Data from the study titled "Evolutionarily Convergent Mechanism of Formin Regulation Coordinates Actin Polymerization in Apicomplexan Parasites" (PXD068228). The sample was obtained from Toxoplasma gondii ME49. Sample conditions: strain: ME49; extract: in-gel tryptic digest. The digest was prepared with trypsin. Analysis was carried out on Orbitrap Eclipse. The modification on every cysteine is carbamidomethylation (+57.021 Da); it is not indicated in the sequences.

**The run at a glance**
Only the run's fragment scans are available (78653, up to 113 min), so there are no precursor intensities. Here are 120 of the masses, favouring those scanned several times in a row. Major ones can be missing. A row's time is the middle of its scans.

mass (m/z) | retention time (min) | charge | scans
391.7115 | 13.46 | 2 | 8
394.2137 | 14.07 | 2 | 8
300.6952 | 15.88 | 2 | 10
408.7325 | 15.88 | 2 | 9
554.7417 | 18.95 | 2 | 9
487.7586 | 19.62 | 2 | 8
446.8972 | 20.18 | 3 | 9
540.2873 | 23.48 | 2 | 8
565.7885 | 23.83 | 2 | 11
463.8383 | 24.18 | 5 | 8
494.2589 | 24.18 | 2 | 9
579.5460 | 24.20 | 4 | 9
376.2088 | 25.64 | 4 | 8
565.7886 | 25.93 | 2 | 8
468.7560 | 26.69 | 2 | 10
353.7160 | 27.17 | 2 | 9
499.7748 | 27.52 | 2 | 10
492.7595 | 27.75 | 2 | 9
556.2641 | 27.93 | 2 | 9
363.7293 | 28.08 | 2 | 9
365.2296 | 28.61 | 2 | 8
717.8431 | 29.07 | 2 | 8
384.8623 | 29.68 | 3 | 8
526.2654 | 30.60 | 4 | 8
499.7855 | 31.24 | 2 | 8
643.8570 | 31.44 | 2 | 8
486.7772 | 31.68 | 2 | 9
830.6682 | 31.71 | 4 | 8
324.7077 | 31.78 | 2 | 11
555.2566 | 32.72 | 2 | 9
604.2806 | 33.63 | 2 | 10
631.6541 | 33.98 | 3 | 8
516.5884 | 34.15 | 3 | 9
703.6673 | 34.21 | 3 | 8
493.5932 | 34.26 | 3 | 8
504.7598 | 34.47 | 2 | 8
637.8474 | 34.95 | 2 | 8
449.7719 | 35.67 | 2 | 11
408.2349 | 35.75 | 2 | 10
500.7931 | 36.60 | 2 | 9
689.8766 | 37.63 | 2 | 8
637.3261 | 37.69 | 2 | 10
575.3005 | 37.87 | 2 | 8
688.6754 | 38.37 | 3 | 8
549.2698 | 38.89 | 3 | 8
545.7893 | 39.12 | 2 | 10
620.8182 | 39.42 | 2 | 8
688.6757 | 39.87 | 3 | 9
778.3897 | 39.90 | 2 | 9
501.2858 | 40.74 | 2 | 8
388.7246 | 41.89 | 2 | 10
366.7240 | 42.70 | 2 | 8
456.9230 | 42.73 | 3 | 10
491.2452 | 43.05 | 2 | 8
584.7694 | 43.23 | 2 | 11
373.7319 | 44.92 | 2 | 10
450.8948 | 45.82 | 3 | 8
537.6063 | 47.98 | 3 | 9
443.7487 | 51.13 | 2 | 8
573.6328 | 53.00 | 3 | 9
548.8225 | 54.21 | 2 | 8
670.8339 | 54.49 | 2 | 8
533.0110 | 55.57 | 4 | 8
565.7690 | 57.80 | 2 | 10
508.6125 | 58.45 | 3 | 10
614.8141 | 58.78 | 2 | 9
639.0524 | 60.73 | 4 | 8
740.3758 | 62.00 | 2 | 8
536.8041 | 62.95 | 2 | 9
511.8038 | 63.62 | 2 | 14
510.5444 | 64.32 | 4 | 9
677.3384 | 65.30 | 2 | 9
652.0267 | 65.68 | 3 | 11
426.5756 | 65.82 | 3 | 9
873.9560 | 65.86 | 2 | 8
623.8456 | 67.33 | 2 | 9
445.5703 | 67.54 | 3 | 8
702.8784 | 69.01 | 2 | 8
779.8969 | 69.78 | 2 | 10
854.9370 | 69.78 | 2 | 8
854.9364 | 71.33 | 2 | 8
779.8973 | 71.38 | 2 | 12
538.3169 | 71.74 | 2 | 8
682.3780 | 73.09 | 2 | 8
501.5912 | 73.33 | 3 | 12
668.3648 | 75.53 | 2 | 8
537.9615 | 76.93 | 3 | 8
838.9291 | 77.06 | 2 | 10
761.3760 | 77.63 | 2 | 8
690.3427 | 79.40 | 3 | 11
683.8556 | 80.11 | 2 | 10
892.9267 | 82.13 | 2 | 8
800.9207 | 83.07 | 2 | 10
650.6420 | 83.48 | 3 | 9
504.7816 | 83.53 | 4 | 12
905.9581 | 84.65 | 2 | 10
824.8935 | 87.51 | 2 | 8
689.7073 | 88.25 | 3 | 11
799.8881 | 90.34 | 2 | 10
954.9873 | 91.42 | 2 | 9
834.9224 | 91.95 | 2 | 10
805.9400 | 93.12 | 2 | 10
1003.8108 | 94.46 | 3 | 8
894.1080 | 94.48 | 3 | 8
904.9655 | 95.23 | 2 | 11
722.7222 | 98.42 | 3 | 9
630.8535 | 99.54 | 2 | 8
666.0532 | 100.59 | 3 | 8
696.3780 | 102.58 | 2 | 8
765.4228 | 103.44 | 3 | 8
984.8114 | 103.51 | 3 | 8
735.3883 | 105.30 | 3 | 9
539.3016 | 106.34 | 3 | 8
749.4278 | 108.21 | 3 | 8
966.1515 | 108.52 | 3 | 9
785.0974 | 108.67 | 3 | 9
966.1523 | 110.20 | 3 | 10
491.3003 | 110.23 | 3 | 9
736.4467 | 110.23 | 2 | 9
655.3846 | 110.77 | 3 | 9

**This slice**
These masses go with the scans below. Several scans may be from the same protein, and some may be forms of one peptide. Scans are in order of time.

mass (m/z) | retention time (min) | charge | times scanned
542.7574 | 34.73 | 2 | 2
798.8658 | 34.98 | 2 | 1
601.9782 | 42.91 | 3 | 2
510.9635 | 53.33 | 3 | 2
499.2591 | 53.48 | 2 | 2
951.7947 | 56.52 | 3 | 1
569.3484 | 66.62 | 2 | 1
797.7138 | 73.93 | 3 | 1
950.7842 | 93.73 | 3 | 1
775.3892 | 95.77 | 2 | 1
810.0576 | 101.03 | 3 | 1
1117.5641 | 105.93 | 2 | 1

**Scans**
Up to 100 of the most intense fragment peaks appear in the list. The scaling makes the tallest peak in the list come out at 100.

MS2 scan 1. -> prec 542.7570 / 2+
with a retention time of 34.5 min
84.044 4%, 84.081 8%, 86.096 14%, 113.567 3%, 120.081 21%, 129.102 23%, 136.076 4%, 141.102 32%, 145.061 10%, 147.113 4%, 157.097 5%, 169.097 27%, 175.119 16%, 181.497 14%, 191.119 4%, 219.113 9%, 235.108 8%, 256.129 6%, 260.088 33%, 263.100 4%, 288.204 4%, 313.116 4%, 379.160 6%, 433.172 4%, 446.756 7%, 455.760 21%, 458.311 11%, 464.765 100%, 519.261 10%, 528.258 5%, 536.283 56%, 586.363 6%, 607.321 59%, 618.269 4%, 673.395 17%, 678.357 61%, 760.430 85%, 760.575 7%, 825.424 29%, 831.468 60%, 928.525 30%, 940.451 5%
Peak identities: [(175.119, "y1 +R"), (536.283, "y4 +PTY"), (607.321, "y5 +A"), (678.357, "y6 +A"), (825.424, "y7 +F"), (940.451, "y8 +D"), (145.061, "b2 +SG"), (260.088, "b3 +D"), (519.261, "y4-NH3"), (120.081, "F immonium"), (136.076, "Y immonium")]
Rank 1: SGDFAAPTYR
Probability correct: 0.99
Alternative assignments: none
Source protein: Transcription factor s-ii (Tfiis), central domain-containing protein (TGME49_224660, S8GEU8)
Likely co-fragmented peptide: GVPASSQGILR (2+), giving b2 157.097, y2 288.204, y4 458.311, y5 586.363, y6 673.395, y7 760.430, y8 831.468, y9 928.525

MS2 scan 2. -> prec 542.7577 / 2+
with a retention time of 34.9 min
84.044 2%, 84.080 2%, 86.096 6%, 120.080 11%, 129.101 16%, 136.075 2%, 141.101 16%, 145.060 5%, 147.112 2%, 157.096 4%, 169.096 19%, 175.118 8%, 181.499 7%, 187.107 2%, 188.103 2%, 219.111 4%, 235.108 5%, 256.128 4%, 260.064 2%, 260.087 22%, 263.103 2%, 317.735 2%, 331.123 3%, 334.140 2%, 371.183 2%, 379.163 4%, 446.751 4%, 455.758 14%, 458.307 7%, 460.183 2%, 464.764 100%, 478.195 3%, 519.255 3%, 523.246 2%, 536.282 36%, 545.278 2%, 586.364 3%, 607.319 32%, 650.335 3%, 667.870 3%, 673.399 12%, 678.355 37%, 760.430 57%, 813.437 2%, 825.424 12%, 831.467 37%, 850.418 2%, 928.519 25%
Same precursor as scan 1 and at about the same time. Recurring here: that scan's b2, b3, y1, y4, y5, y6 and y7.
Peak identities: [(175.118, "y1 +R"), (536.282, "y4 +PTY"), (607.319, "y5 +A"), (678.355, "y6 +A"), (825.424, "y7 +F"), (145.060, "b2 +SG"), (260.087, "b3 +D"), (478.195, "b5 +FA"), (519.255, "y4-NH3"), (460.183, "b5-H2O"), (334.140, "internal DFA"), (120.080, "F immonium"), (136.075, "Y immonium")]
Rank 1: SGDFAAPTYR
Probability correct: 0.99
Alternative assignments: none
Source protein: Transcription factor s-ii (Tfiis), central domain-containing protein (TGME49_224660, S8GEU8)
Likely co-fragmented peptide: GVPASSQGILR (2+), giving b2 157.096, y4 458.307, y5 586.364, y6 673.399, y7 760.430, y8 831.467, y9 928.519

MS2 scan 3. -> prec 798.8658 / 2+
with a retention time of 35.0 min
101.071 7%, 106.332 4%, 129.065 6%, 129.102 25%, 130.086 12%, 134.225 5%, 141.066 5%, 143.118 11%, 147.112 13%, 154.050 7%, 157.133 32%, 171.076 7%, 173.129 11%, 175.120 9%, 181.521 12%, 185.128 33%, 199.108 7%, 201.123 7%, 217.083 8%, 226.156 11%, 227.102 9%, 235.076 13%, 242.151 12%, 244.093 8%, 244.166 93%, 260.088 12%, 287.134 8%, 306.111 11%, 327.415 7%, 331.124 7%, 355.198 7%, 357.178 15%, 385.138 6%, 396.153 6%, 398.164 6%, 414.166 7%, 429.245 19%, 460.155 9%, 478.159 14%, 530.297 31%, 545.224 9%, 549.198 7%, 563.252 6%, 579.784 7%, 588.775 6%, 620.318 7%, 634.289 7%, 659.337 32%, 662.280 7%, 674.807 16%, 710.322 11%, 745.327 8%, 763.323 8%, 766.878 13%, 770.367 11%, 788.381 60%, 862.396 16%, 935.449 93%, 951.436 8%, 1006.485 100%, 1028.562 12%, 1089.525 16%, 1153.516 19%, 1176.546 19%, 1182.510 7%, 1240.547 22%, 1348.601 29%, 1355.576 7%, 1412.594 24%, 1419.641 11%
Peak identities: [(147.112, "y1 +K"), (244.166, "y2 +P"), (429.245, "y4 +GQ"), (530.297, "y5 +T"), (659.337, "y6 +E"), (788.381, "y7 +E"), (935.449, "y8 +F"), (1006.485, "y9 +A"), (1153.516, "y10 +M[Oxidation]"), (1240.547, "y11 +S"), (1355.576, "y12 +D"), (1412.594, "y13 +G"), (185.128, "b2 +IA"), (242.151, "b3 +G"), (357.178, "b4 +D"), (662.280, "b7 +SM[Oxidation]A"), (129.102, "y1-H2O"), (130.086, "y1-NH3"), (226.156, "y2-H2O"), (355.198, "y3-NH3"), (770.367, "y7-H2O"), (1089.525, "y10-CH4SO"), (1176.546, "y11-CH4SO"), (1348.601, "y13-CH4SO"), (1419.641, "y14-CH4SO"), (157.133, "a2"), (634.289, "a7"), (129.065, "internal AG"), (235.076, "internal SM[Oxidation]"), (244.093, "internal AGD"), (260.088, "internal GDS"), (287.134, "internal TGQ"), (306.111, "internal SM[Oxidation]A"), (331.124, "internal AGDS"), (101.071, "Q immonium")]
Rank 1: IAGDSM[Oxidation]AFEETGQPK
Probability correct: 0.99
Alternative assignments: none
Source protein: Transcription factor s-ii (Tfiis), central domain-containing protein (TGME49_224660, S8GEU8)

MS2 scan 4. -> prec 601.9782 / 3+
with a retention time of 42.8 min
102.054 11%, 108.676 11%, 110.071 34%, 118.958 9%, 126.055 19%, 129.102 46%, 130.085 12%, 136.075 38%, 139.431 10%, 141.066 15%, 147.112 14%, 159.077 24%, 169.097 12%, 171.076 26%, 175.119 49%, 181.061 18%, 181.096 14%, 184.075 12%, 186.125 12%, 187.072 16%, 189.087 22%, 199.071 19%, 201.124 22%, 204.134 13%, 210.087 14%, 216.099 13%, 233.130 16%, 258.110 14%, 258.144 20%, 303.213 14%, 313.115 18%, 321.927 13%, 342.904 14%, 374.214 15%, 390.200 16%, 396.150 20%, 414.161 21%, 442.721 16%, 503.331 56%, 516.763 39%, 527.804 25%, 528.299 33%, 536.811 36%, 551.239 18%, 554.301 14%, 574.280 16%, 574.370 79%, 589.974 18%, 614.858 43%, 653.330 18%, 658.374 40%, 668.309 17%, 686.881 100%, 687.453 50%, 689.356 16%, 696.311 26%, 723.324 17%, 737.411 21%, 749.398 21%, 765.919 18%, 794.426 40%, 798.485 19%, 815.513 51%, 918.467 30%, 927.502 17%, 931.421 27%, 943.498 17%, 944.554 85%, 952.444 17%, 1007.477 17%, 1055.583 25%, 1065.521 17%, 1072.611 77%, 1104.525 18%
Peak identities: [(175.119, "y1 +R"), (303.213, "y2 +K"), (503.331, "y4 +SL"), (574.370, "y5 +A"), (687.453, "y6 +L"), (815.513, "y7 +Q"), (944.554, "y8 +E"), (1072.611, "y9 +Q"), (536.811, "y9^2"), (614.858, "y11^2 +GV"), (658.374, "y12^2 +S"), (686.881, "y13^2 +G"), (737.411, "y14^2 +T"), (765.919, "y15^2 +G"), (794.426, "y16^2 +G"), (798.485, "y7-NH3"), (1055.583, "y9-NH3"), (527.804, "y9-H2O^2"), (528.299, "y9-NH3^2"), (199.071, "b2-H2O"), (313.115, "b4-H2O"), (414.161, "b5-H2O"), (102.054, "a1"), (189.087, "a2"), (141.066, "internal GT-H2O"), (159.077, "internal GT"), (201.124, "internal SL"), (216.099, "internal GGT"), (258.110, "internal QE")]
Rank 1: ESGGTGSGVQEQLASLKR
Probability correct: 0.99
Alternative assignments: none
Source protein: Transcription factor s-ii (Tfiis), central domain-containing protein (TGME49_224660, S8GEU8)

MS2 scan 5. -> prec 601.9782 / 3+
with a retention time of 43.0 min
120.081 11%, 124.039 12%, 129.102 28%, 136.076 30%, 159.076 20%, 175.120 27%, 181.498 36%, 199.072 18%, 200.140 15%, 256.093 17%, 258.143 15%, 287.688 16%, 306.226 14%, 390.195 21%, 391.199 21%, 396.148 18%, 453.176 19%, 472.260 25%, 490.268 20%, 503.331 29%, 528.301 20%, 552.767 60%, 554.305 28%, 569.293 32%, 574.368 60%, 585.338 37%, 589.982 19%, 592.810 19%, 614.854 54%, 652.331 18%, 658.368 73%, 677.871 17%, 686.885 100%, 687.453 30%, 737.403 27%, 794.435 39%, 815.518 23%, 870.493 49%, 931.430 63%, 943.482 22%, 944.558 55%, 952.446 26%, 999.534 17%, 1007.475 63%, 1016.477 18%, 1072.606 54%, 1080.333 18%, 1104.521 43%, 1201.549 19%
Same precursor as scan 4 and at about the same time. The peaks in common include that scan's y7, y8, y9, y11^2, y12^2, y13^2, y14^2 and y16^2.
Peak identities: [(175.120, "y1 +R"), (503.331, "y4 +SLK"), (574.368, "y5 +A"), (287.688, "y5^2"), (687.453, "y6 +L"), (815.518, "y7 +Q"), (944.558, "y8 +E"), (1072.606, "y9 +Q"), (614.854, "y11^2 +GV"), (658.368, "y12^2 +S"), (686.885, "y13^2 +G"), (737.403, "y14^2 +T"), (794.435, "y16^2 +GG"), (200.140, "y3-NH3^2"), (528.301, "y9-NH3^2"), (677.871, "y13-H2O^2"), (199.072, "b2-H2O"), (256.093, "b3-H2O"), (159.076, "internal GT")]
Rank 1: ESGGTGSGVQEQLASLKR
Probability correct: 0.99
Alternative assignments: none
Source protein: Transcription factor s-ii (Tfiis), central domain-containing protein (TGME49_224660, S8GEU8)

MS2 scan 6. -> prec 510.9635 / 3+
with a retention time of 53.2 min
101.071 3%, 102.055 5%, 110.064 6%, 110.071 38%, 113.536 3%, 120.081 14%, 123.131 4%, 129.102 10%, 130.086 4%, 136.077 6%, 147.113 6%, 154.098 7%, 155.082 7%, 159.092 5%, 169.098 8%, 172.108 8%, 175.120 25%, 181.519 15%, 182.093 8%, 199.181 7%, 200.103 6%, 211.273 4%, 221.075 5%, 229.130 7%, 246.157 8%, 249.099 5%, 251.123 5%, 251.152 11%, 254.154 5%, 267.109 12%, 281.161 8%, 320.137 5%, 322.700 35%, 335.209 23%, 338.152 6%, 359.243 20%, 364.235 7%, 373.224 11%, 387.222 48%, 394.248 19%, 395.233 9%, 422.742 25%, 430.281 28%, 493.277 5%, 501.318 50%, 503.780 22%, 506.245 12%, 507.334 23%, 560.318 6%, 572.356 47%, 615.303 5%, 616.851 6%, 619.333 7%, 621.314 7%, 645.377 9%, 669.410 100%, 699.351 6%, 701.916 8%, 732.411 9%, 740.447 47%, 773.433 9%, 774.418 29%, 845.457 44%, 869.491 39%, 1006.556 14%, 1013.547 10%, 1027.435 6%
Peak identities: [(175.120, "y1 +R"), (246.157, "y2 +A"), (359.243, "y3 +L"), (430.281, "y4 +A"), (501.318, "y5 +A"), (572.356, "y6 +A"), (669.410, "y7 +P"), (335.209, "y7^2"), (740.447, "y8 +A"), (869.491, "y9 +E"), (1006.556, "y10 +H"), (503.780, "y10^2"), (560.318, "y11^2 +L"), (701.916, "y14^2 +AVL"), (200.103, "b2 +QA"), (229.130, "y2-NH3"), (182.093, "b2-H2O"), (281.161, "b3-H2O"), (394.248, "b4-H2O"), (395.233, "b4-NH3"), (507.334, "b5-H2O"), (645.377, "b6-NH3"), (322.700, "b6-H2O^2"), (773.433, "b7-H2O"), (774.418, "b7-NH3"), (387.222, "b7-H2O^2"), (845.457, "b8-NH3"), (422.742, "b8-H2O^2"), (1013.547, "b10-NH3"), (101.071, "a1"), (172.108, "a2"), (169.098, "internal AP"), (249.099, "internal HE-H2O"), (251.152, "internal LH"), (267.109, "internal HE"), (364.235, "internal LLH"), (493.277, "internal LLHE"), (102.055, "E immonium"), (110.071, "H immonium")]
Rank 1: QAVLLHEAPAAALAR
Probability correct: 0.99
Alternative assignments: none
Source protein: Transcription factor s-ii (Tfiis), central domain-containing protein (TGME49_224660, S8GEU8)

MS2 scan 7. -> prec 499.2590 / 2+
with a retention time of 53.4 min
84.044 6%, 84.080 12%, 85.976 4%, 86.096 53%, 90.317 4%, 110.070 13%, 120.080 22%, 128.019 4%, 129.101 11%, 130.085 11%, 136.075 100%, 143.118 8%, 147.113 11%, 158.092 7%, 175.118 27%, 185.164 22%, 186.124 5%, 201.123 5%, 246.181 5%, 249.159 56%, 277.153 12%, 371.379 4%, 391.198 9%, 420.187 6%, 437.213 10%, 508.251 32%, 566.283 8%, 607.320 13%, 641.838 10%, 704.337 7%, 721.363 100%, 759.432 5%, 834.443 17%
Peak identities: [(175.118, "y1 +R"), (437.213, "y3 +FD"), (508.251, "y4 +A"), (607.320, "y5 +V"), (721.363, "y6 +N"), (834.443, "y7 +L"), (277.153, "b2 +YL"), (391.198, "b3 +N"), (158.092, "y1-NH3"), (420.187, "y3-NH3"), (704.337, "y6-NH3"), (249.159, "a2"), (86.096, "L/I immonium"), (120.080, "F immonium"), (136.075, "Y immonium")]
Rank 1: YLNVAFDR
Probability correct: 0.99
Alternative assignments: none
Source protein: Transcription factor s-ii (Tfiis), central domain-containing protein (TGME49_224660, S8GEU8)

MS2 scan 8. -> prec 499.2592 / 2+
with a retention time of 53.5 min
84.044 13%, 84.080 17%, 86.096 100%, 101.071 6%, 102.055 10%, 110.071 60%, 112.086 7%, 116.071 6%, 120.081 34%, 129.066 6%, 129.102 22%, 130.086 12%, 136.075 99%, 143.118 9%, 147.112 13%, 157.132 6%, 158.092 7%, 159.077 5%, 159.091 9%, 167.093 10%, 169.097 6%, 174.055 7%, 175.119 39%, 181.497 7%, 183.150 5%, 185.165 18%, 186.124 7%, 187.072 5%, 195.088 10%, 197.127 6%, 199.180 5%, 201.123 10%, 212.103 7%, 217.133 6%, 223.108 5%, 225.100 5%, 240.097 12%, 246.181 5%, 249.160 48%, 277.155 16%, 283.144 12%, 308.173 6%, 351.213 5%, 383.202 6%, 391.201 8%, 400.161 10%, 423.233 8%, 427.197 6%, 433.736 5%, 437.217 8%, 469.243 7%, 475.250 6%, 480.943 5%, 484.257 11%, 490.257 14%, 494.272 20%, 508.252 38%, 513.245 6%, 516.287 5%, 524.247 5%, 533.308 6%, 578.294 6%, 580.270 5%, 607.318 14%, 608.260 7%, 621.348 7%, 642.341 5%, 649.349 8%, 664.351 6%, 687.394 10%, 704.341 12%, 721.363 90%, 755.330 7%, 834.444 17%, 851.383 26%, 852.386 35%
Same precursor as scan 7 and at about the same time. The peaks in common include scan 7's b2, b3, y1, y3, y4, y5, y6 and y7.
Peak identities: [(175.119, "y1 +R"), (437.217, "y3 +FD"), (508.252, "y4 +A"), (607.318, "y5 +V"), (721.363, "y6 +N"), (834.444, "y7 +L"), (277.155, "b2 +YL"), (391.201, "b3 +N"), (490.257, "b4 +V"), (158.092, "y1-NH3"), (704.341, "y6-NH3"), (249.160, "a2"), (86.096, "L/I immonium"), (112.086, "R-NH3 immonium"), (120.081, "F immonium"), (136.075, "Y immonium")]
Rank 1: YLNVAFDR
Probability correct: 0.99
Alternative assignments: none
Source protein: Transcription factor s-ii (Tfiis), central domain-containing protein (TGME49_224660, S8GEU8)

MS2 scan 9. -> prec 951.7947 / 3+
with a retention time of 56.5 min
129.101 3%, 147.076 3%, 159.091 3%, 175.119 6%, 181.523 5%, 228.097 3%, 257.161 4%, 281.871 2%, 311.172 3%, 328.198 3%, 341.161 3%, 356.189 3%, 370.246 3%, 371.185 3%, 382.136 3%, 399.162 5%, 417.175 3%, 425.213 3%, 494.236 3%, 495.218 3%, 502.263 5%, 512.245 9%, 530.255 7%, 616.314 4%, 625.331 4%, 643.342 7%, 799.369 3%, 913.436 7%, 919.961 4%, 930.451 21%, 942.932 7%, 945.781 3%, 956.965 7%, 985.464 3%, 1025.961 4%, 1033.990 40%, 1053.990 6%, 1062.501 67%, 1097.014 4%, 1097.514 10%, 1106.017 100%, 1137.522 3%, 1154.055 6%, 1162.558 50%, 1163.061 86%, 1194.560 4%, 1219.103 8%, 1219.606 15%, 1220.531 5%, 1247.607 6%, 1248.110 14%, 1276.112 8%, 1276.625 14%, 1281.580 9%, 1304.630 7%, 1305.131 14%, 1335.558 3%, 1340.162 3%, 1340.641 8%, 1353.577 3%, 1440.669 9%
Peak identities: [(175.119, "y1 +R"), (616.314, "y6"), (930.451, "y8 +WQ"), (1440.669, "y14"), (913.436, "y18^2"), (956.965, "y19^2 +S"), (985.464, "y20^2 +G"), (1033.990, "y21^2 +P"), (1062.501, "y22^2 +G"), (1106.017, "y23^2 +S"), (1162.558, "y24^2 +L"), (1219.103, "y25^2 +L"), (1247.607, "y26^2 +G"), (1276.112, "y27^2 +G"), (1340.162, "y29^2 +AG"), (417.175, "b6"), (530.255, "b7 +L"), (643.342, "b8 +L"), (1053.990, "y22-NH3^2"), (1097.014, "y23-H2O^2"), (1097.514, "y23-NH3^2"), (1154.055, "y24-NH3^2"), (228.097, "b3-H2O"), (399.162, "b6-H2O"), (512.245, "b7-H2O"), (625.331, "b8-H2O"), (147.076, "a2"), (502.263, "a7"), (945.781, "precursor-H2O^3"), (159.091, "W immonium"), (1163.061, "y24^2 M+1"), (1219.606, "y25^2 M+1"), (1248.110, "y26^2 M+1"), (1276.625, "y27^2 M+1")]
Rank 1: SSAGGGLLSGPGSGATRPGGPSDWQAGNQAR
Probability correct: 0.99
Alternative assignments: none
Source protein: Transcription factor s-ii (Tfiis), central domain-containing protein (TGME49_224660, S8GEU8)

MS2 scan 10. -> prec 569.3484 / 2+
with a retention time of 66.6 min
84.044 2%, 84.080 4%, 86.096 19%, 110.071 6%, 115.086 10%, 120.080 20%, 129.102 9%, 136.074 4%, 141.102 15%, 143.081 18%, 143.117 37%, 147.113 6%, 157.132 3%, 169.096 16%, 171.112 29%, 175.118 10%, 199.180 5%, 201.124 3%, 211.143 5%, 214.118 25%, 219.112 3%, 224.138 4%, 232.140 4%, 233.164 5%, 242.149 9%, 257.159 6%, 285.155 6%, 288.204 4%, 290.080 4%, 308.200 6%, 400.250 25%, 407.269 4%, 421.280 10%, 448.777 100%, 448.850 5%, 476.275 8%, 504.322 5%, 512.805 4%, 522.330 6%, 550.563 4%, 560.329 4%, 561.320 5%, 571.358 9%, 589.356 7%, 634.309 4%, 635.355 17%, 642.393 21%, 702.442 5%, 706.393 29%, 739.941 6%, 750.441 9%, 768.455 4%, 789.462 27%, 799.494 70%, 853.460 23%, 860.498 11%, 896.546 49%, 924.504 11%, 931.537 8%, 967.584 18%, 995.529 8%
Peak identities: [(147.113, "y1 +K"), (476.275, "y4 +TVE"), (589.356, "y5 +I"), (702.442, "y6 +I"), (799.494, "y7 +P"), (400.250, "y7^2"), (896.546, "y8 +P"), (448.777, "y8^2"), (967.584, "y9 +A"), (171.112, "b2 +GI"), (242.149, "b3 +A"), (129.102, "y1-H2O"), (224.138, "b3-H2O"), (143.117, "a2"), (141.102, "internal AP-CO"), (169.096, "internal AP"), (201.124, "internal TV"), (211.143, "internal PI"), (421.280, "internal PPII"), (522.330, "internal PPIIT"), (84.044, "E-H2O immonium"), (84.080, "K-NH3 immonium"), (86.096, "L/I immonium")]
Rank 1: GIAPPIITVEK
Probability correct: 0.99
Alternative assignments: none
Source protein: Transcription factor s-ii (Tfiis), central domain-containing protein (TGME49_224660, S8GEU8)
Likely co-fragmented peptide: AAAAFASM[Oxidation]LLR (2+), giving b2 143.081, y1 175.118, b3 214.118, b4 285.155, y2 288.204, y5 635.355, y6 706.393, y7 853.460, y8 924.504

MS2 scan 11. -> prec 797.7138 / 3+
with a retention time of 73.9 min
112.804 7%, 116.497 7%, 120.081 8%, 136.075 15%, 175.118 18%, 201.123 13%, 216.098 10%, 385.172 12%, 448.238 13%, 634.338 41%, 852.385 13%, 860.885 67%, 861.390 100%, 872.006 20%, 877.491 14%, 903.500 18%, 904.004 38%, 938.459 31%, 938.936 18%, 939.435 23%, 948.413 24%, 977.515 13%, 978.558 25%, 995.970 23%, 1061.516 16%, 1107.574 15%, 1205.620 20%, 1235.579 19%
Peak identities: [(175.118, "y1 +R"), (861.390, "y7"), (948.413, "y8 +S"), (1061.516, "y9 +L"), (1235.579, "y11 +SS"), (860.885, "y15^2"), (938.936, "y17^2 +GV"), (216.098, "b2 +QS"), (852.385, "y15-NH3^2"), (385.172, "b4-NH3"), (201.123, "internal SL"), (939.435, "y17^2 M+1")]
Rank 1: QSSVLGVPLDCSSLSPDACKDR
Probability correct: 0.90
Alternative assignments: none
Source protein: Transcription factor s-ii (Tfiis), central domain-containing protein (TGME49_224660, S8GEU8)

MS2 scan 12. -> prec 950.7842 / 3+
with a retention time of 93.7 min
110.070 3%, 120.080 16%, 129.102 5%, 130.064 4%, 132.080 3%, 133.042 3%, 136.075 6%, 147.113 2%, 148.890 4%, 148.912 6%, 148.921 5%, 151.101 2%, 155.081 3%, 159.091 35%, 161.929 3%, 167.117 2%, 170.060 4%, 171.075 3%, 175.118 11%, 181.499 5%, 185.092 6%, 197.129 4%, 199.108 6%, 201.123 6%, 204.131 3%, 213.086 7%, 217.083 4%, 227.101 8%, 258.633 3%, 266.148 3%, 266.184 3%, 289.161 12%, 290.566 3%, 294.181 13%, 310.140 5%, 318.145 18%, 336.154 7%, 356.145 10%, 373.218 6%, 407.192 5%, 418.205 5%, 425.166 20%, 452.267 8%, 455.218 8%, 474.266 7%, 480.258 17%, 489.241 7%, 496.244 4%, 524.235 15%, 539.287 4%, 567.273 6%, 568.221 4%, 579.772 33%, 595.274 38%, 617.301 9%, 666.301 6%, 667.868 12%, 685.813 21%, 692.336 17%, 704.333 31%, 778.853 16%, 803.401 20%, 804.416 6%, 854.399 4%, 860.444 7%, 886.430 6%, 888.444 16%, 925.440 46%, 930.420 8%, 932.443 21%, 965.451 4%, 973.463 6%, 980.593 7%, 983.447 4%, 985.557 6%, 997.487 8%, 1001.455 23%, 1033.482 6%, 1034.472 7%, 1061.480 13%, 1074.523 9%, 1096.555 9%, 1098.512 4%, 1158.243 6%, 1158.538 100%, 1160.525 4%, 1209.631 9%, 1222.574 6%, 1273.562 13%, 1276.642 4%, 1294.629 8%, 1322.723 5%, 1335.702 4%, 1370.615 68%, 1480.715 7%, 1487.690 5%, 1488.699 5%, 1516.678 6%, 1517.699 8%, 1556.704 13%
Peak identities: [(175.118, "y1 +R"), (289.161, "y3 +GG"), (418.205, "y4 +E"), (489.241, "y5 +A"), (617.301, "y6 +Q"), (704.333, "y7 +S"), (803.401, "y8 +V"), (932.443, "y9 +E"), (1061.480, "y10 +E"), (1158.538, "y11 +P"), (579.772, "y11^2"), (1273.562, "y12 +D"), (1370.615, "y13 +P"), (685.813, "y13^2"), (1556.704, "y14 +W"), (778.853, "y14^2"), (925.440, "y17^2 +PPV"), (1222.574, "y23^2"), (336.154, "b3 +STF"), (407.192, "b4 +A"), (930.420, "b9"), (1001.455, "b10 +A"), (1098.512, "b11 +P"), (1294.629, "b13 +PV"), (1480.715, "b14 +W"), (171.075, "b2-H2O"), (318.145, "b3-H2O"), (983.447, "b10-H2O"), (973.463, "a10"), (185.092, "internal PD-CO"), (197.129, "internal PV"), (199.108, "internal PE-CO"), (213.086, "internal PD"), (227.101, "internal PE"), (266.148, "internal APP"), (294.181, "internal PPV"), (310.140, "internal PPD"), (356.145, "internal PEE"), (425.166, "internal PPDD"), (480.258, "internal PPVW"), (524.235, "internal PPDDV"), (568.221, "internal PDPEE"), (595.274, "internal PPDDVA"), (692.336, "internal PPVWPD"), (120.080, "F immonium"), (159.091, "W immonium")]
Rank 1: STFAPPDDVAPPVWPDPEEVSQAEGGR
Probability correct: 0.99
Alternative assignments: none
Source protein: Transcription factor s-ii (Tfiis), central domain-containing protein (TGME49_224660, S8GEU8)

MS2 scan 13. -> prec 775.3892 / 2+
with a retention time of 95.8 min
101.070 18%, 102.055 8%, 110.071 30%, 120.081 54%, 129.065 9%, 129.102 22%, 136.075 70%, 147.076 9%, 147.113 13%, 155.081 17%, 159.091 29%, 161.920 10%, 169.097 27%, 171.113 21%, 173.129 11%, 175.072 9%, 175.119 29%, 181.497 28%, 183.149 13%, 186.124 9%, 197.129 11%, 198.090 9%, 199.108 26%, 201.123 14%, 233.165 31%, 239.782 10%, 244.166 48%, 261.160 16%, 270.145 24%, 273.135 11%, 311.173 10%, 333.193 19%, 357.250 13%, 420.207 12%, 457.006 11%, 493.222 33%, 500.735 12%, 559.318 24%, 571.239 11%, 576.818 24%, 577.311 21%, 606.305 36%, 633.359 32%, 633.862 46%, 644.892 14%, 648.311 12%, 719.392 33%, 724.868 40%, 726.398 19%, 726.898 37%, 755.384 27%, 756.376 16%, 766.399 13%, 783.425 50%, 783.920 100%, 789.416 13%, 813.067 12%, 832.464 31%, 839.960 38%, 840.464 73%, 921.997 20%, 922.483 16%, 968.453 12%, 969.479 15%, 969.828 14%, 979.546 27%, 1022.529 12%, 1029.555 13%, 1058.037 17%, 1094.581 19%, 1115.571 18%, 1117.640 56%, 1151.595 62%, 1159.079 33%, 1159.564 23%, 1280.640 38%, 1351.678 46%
Peak identities: [(147.113, "y1 +K"), (333.193, "y2 +W"), (493.222, "y3 +C"), (606.305, "y4 +L"), (719.392, "y5 +I"), (832.464, "y6 +I"), (979.546, "y7 +F"), (1094.581, "y8 +D"), (1151.595, "y9 +G"), (1280.640, "y10 +E"), (1351.678, "y11 +A"), (724.868, "y12^2 +P"), (199.108, "b2 +TP"), (270.145, "b3 +A"), (571.239, "b6 +EGD"), (129.102, "y1-H2O"), (171.113, "a2"), (102.055, "E immonium"), (120.081, "F immonium"), (159.091, "W immonium")]
Rank 1: TPAEGDFIILCWK
Probability correct: 0.99
Alternative assignments: none
Source protein: Transcription factor s-ii (Tfiis), central domain-containing protein (TGME49_224660, S8GEU8)

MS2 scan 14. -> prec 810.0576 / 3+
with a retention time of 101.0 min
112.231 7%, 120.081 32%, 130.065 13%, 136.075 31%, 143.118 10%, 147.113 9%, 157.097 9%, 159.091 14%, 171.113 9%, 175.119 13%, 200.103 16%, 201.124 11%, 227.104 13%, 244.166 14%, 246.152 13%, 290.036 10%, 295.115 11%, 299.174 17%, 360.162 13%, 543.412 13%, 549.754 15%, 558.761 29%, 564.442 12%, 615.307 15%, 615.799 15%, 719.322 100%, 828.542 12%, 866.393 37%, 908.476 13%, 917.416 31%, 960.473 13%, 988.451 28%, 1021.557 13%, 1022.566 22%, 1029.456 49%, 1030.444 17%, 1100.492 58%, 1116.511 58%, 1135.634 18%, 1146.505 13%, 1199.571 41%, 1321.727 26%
Peak identities: [(147.113, "y1 +K"), (719.322, "y7"), (360.162, "y7^2"), (866.393, "y8 +F"), (1029.456, "y9 +Y"), (1100.492, "y10 +A"), (1199.571, "y11 +V"), (917.416, "b8"), (988.451, "b9 +A"), (1116.511, "b10 +Q"), (558.761, "b10^2"), (615.307, "b11^2 +I"), (549.754, "b10-H2O^2"), (143.118, "internal VA-CO"), (171.113, "internal VA"), (200.103, "internal AQ"), (299.174, "internal VAQ"), (120.081, "F immonium"), (136.075, "Y immonium"), (159.091, "W immonium")]
Rank 1: SSGERDWVAQIVAYFPGSDSEK
Probability correct: 0.90
Alternative assignments: none
Source protein: Transcription factor s-ii (Tfiis), central domain-containing protein (TGME49_224660, S8GEU8)

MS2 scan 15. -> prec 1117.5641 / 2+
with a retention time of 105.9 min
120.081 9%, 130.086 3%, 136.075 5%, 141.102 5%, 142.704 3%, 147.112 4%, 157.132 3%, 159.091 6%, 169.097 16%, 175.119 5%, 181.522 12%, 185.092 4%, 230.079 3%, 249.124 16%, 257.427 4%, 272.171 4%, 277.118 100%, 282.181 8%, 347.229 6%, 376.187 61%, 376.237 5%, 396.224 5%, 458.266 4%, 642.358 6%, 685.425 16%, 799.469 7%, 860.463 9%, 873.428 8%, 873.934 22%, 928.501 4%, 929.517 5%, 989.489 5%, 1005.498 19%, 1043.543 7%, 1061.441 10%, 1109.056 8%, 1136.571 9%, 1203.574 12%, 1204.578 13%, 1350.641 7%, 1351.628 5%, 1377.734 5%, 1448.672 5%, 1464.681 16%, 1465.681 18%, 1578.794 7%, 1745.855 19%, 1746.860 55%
Peak identities: [(147.112, "y1 +K"), (347.229, "y3 +SI"), (685.425, "y6 +PIQ"), (799.469, "y7 +N"), (1043.543, "y9 +DE"), (1203.574, "y10 +C"), (1350.641, "y11 +F"), (1464.681, "y12 +N"), (1745.855, "y15 +PAI"), (873.428, "y15^2"), (277.118, "b2 +FE"), (376.187, "b3 +V"), (130.086, "y1-NH3"), (458.266, "y4-NH3"), (249.124, "a2"), (1109.056, "precursor-NH3^2"), (141.102, "internal PA-CO"), (169.097, "internal PA"), (282.181, "internal IPA"), (396.224, "internal PAIN"), (120.081, "F immonium"), (1204.578, "y10 M+1"), (1465.681, "y12 M+1")]
Rank 1: FEVIPAINFCDENPIQSIK
Probability correct: 0.99
Alternative assignments: none
Source protein: Transcription factor s-ii (Tfiis), central domain-containing protein (TGME49_224660, S8GEU8)

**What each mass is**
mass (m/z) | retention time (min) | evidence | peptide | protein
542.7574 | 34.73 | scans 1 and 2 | SGDFAAPTYR | Transcription factor s-ii (Tfiis), central domain-containing protein (S8GEU8)
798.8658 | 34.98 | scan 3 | IAGDSM[Oxidation]AFEETGQPK | Transcription factor s-ii (Tfiis), central domain-containing protein (S8GEU8)
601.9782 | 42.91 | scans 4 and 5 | ESGGTGSGVQEQLASLKR | Transcription factor s-ii (Tfiis), central domain-containing protein (S8GEU8)
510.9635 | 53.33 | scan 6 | QAVLLHEAPAAALAR | Transcription factor s-ii (Tfiis), central domain-containing protein (S8GEU8)
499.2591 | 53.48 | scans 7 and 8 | YLNVAFDR | Transcription factor s-ii (Tfiis), central domain-containing protein (S8GEU8)
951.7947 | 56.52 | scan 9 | SSAGGGLLSGPGSGATRPGGPSDWQAGNQAR | Transcription factor s-ii (Tfiis), central domain-containing protein (S8GEU8)
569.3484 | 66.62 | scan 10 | GIAPPIITVEK | Transcription factor s-ii (Tfiis), central domain-containing protein (S8GEU8)
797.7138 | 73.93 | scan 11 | QSSVLGVPLDCSSLSPDACKDR | Transcription factor s-ii (Tfiis), central domain-containing protein (S8GEU8)
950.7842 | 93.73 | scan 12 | STFAPPDDVAPPVWPDPEEVSQAEGGR | Transcription factor s-ii (Tfiis), central domain-containing protein (S8GEU8)
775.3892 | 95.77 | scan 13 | TPAEGDFIILCWK | Transcription factor s-ii (Tfiis), central domain-containing protein (S8GEU8)
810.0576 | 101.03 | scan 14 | SSGERDWVAQIVAYFPGSDSEK | Transcription factor s-ii (Tfiis), central domain-containing protein (S8GEU8)
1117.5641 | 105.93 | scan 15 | FEVIPAINFCDENPIQSIK | Transcription factor s-ii (Tfiis), central domain-containing protein (S8GEU8)

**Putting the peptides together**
- Scans 1, 2, 3, 4, 5, 6, 7, 8, 9, 10, 11, 12, 13, 14 and 15: 12 peptides of Transcription factor s-ii (Tfiis), central domain-containing protein (TGME49_224660, S8GEU8). These scans cover residues 74-95, 137-155, 297-306, 326-352, 436-448, 532-546, 700-730, 916-930, 956-966, 1068-1085, 1228-1249 and 1298-1305 of its 1313 residues.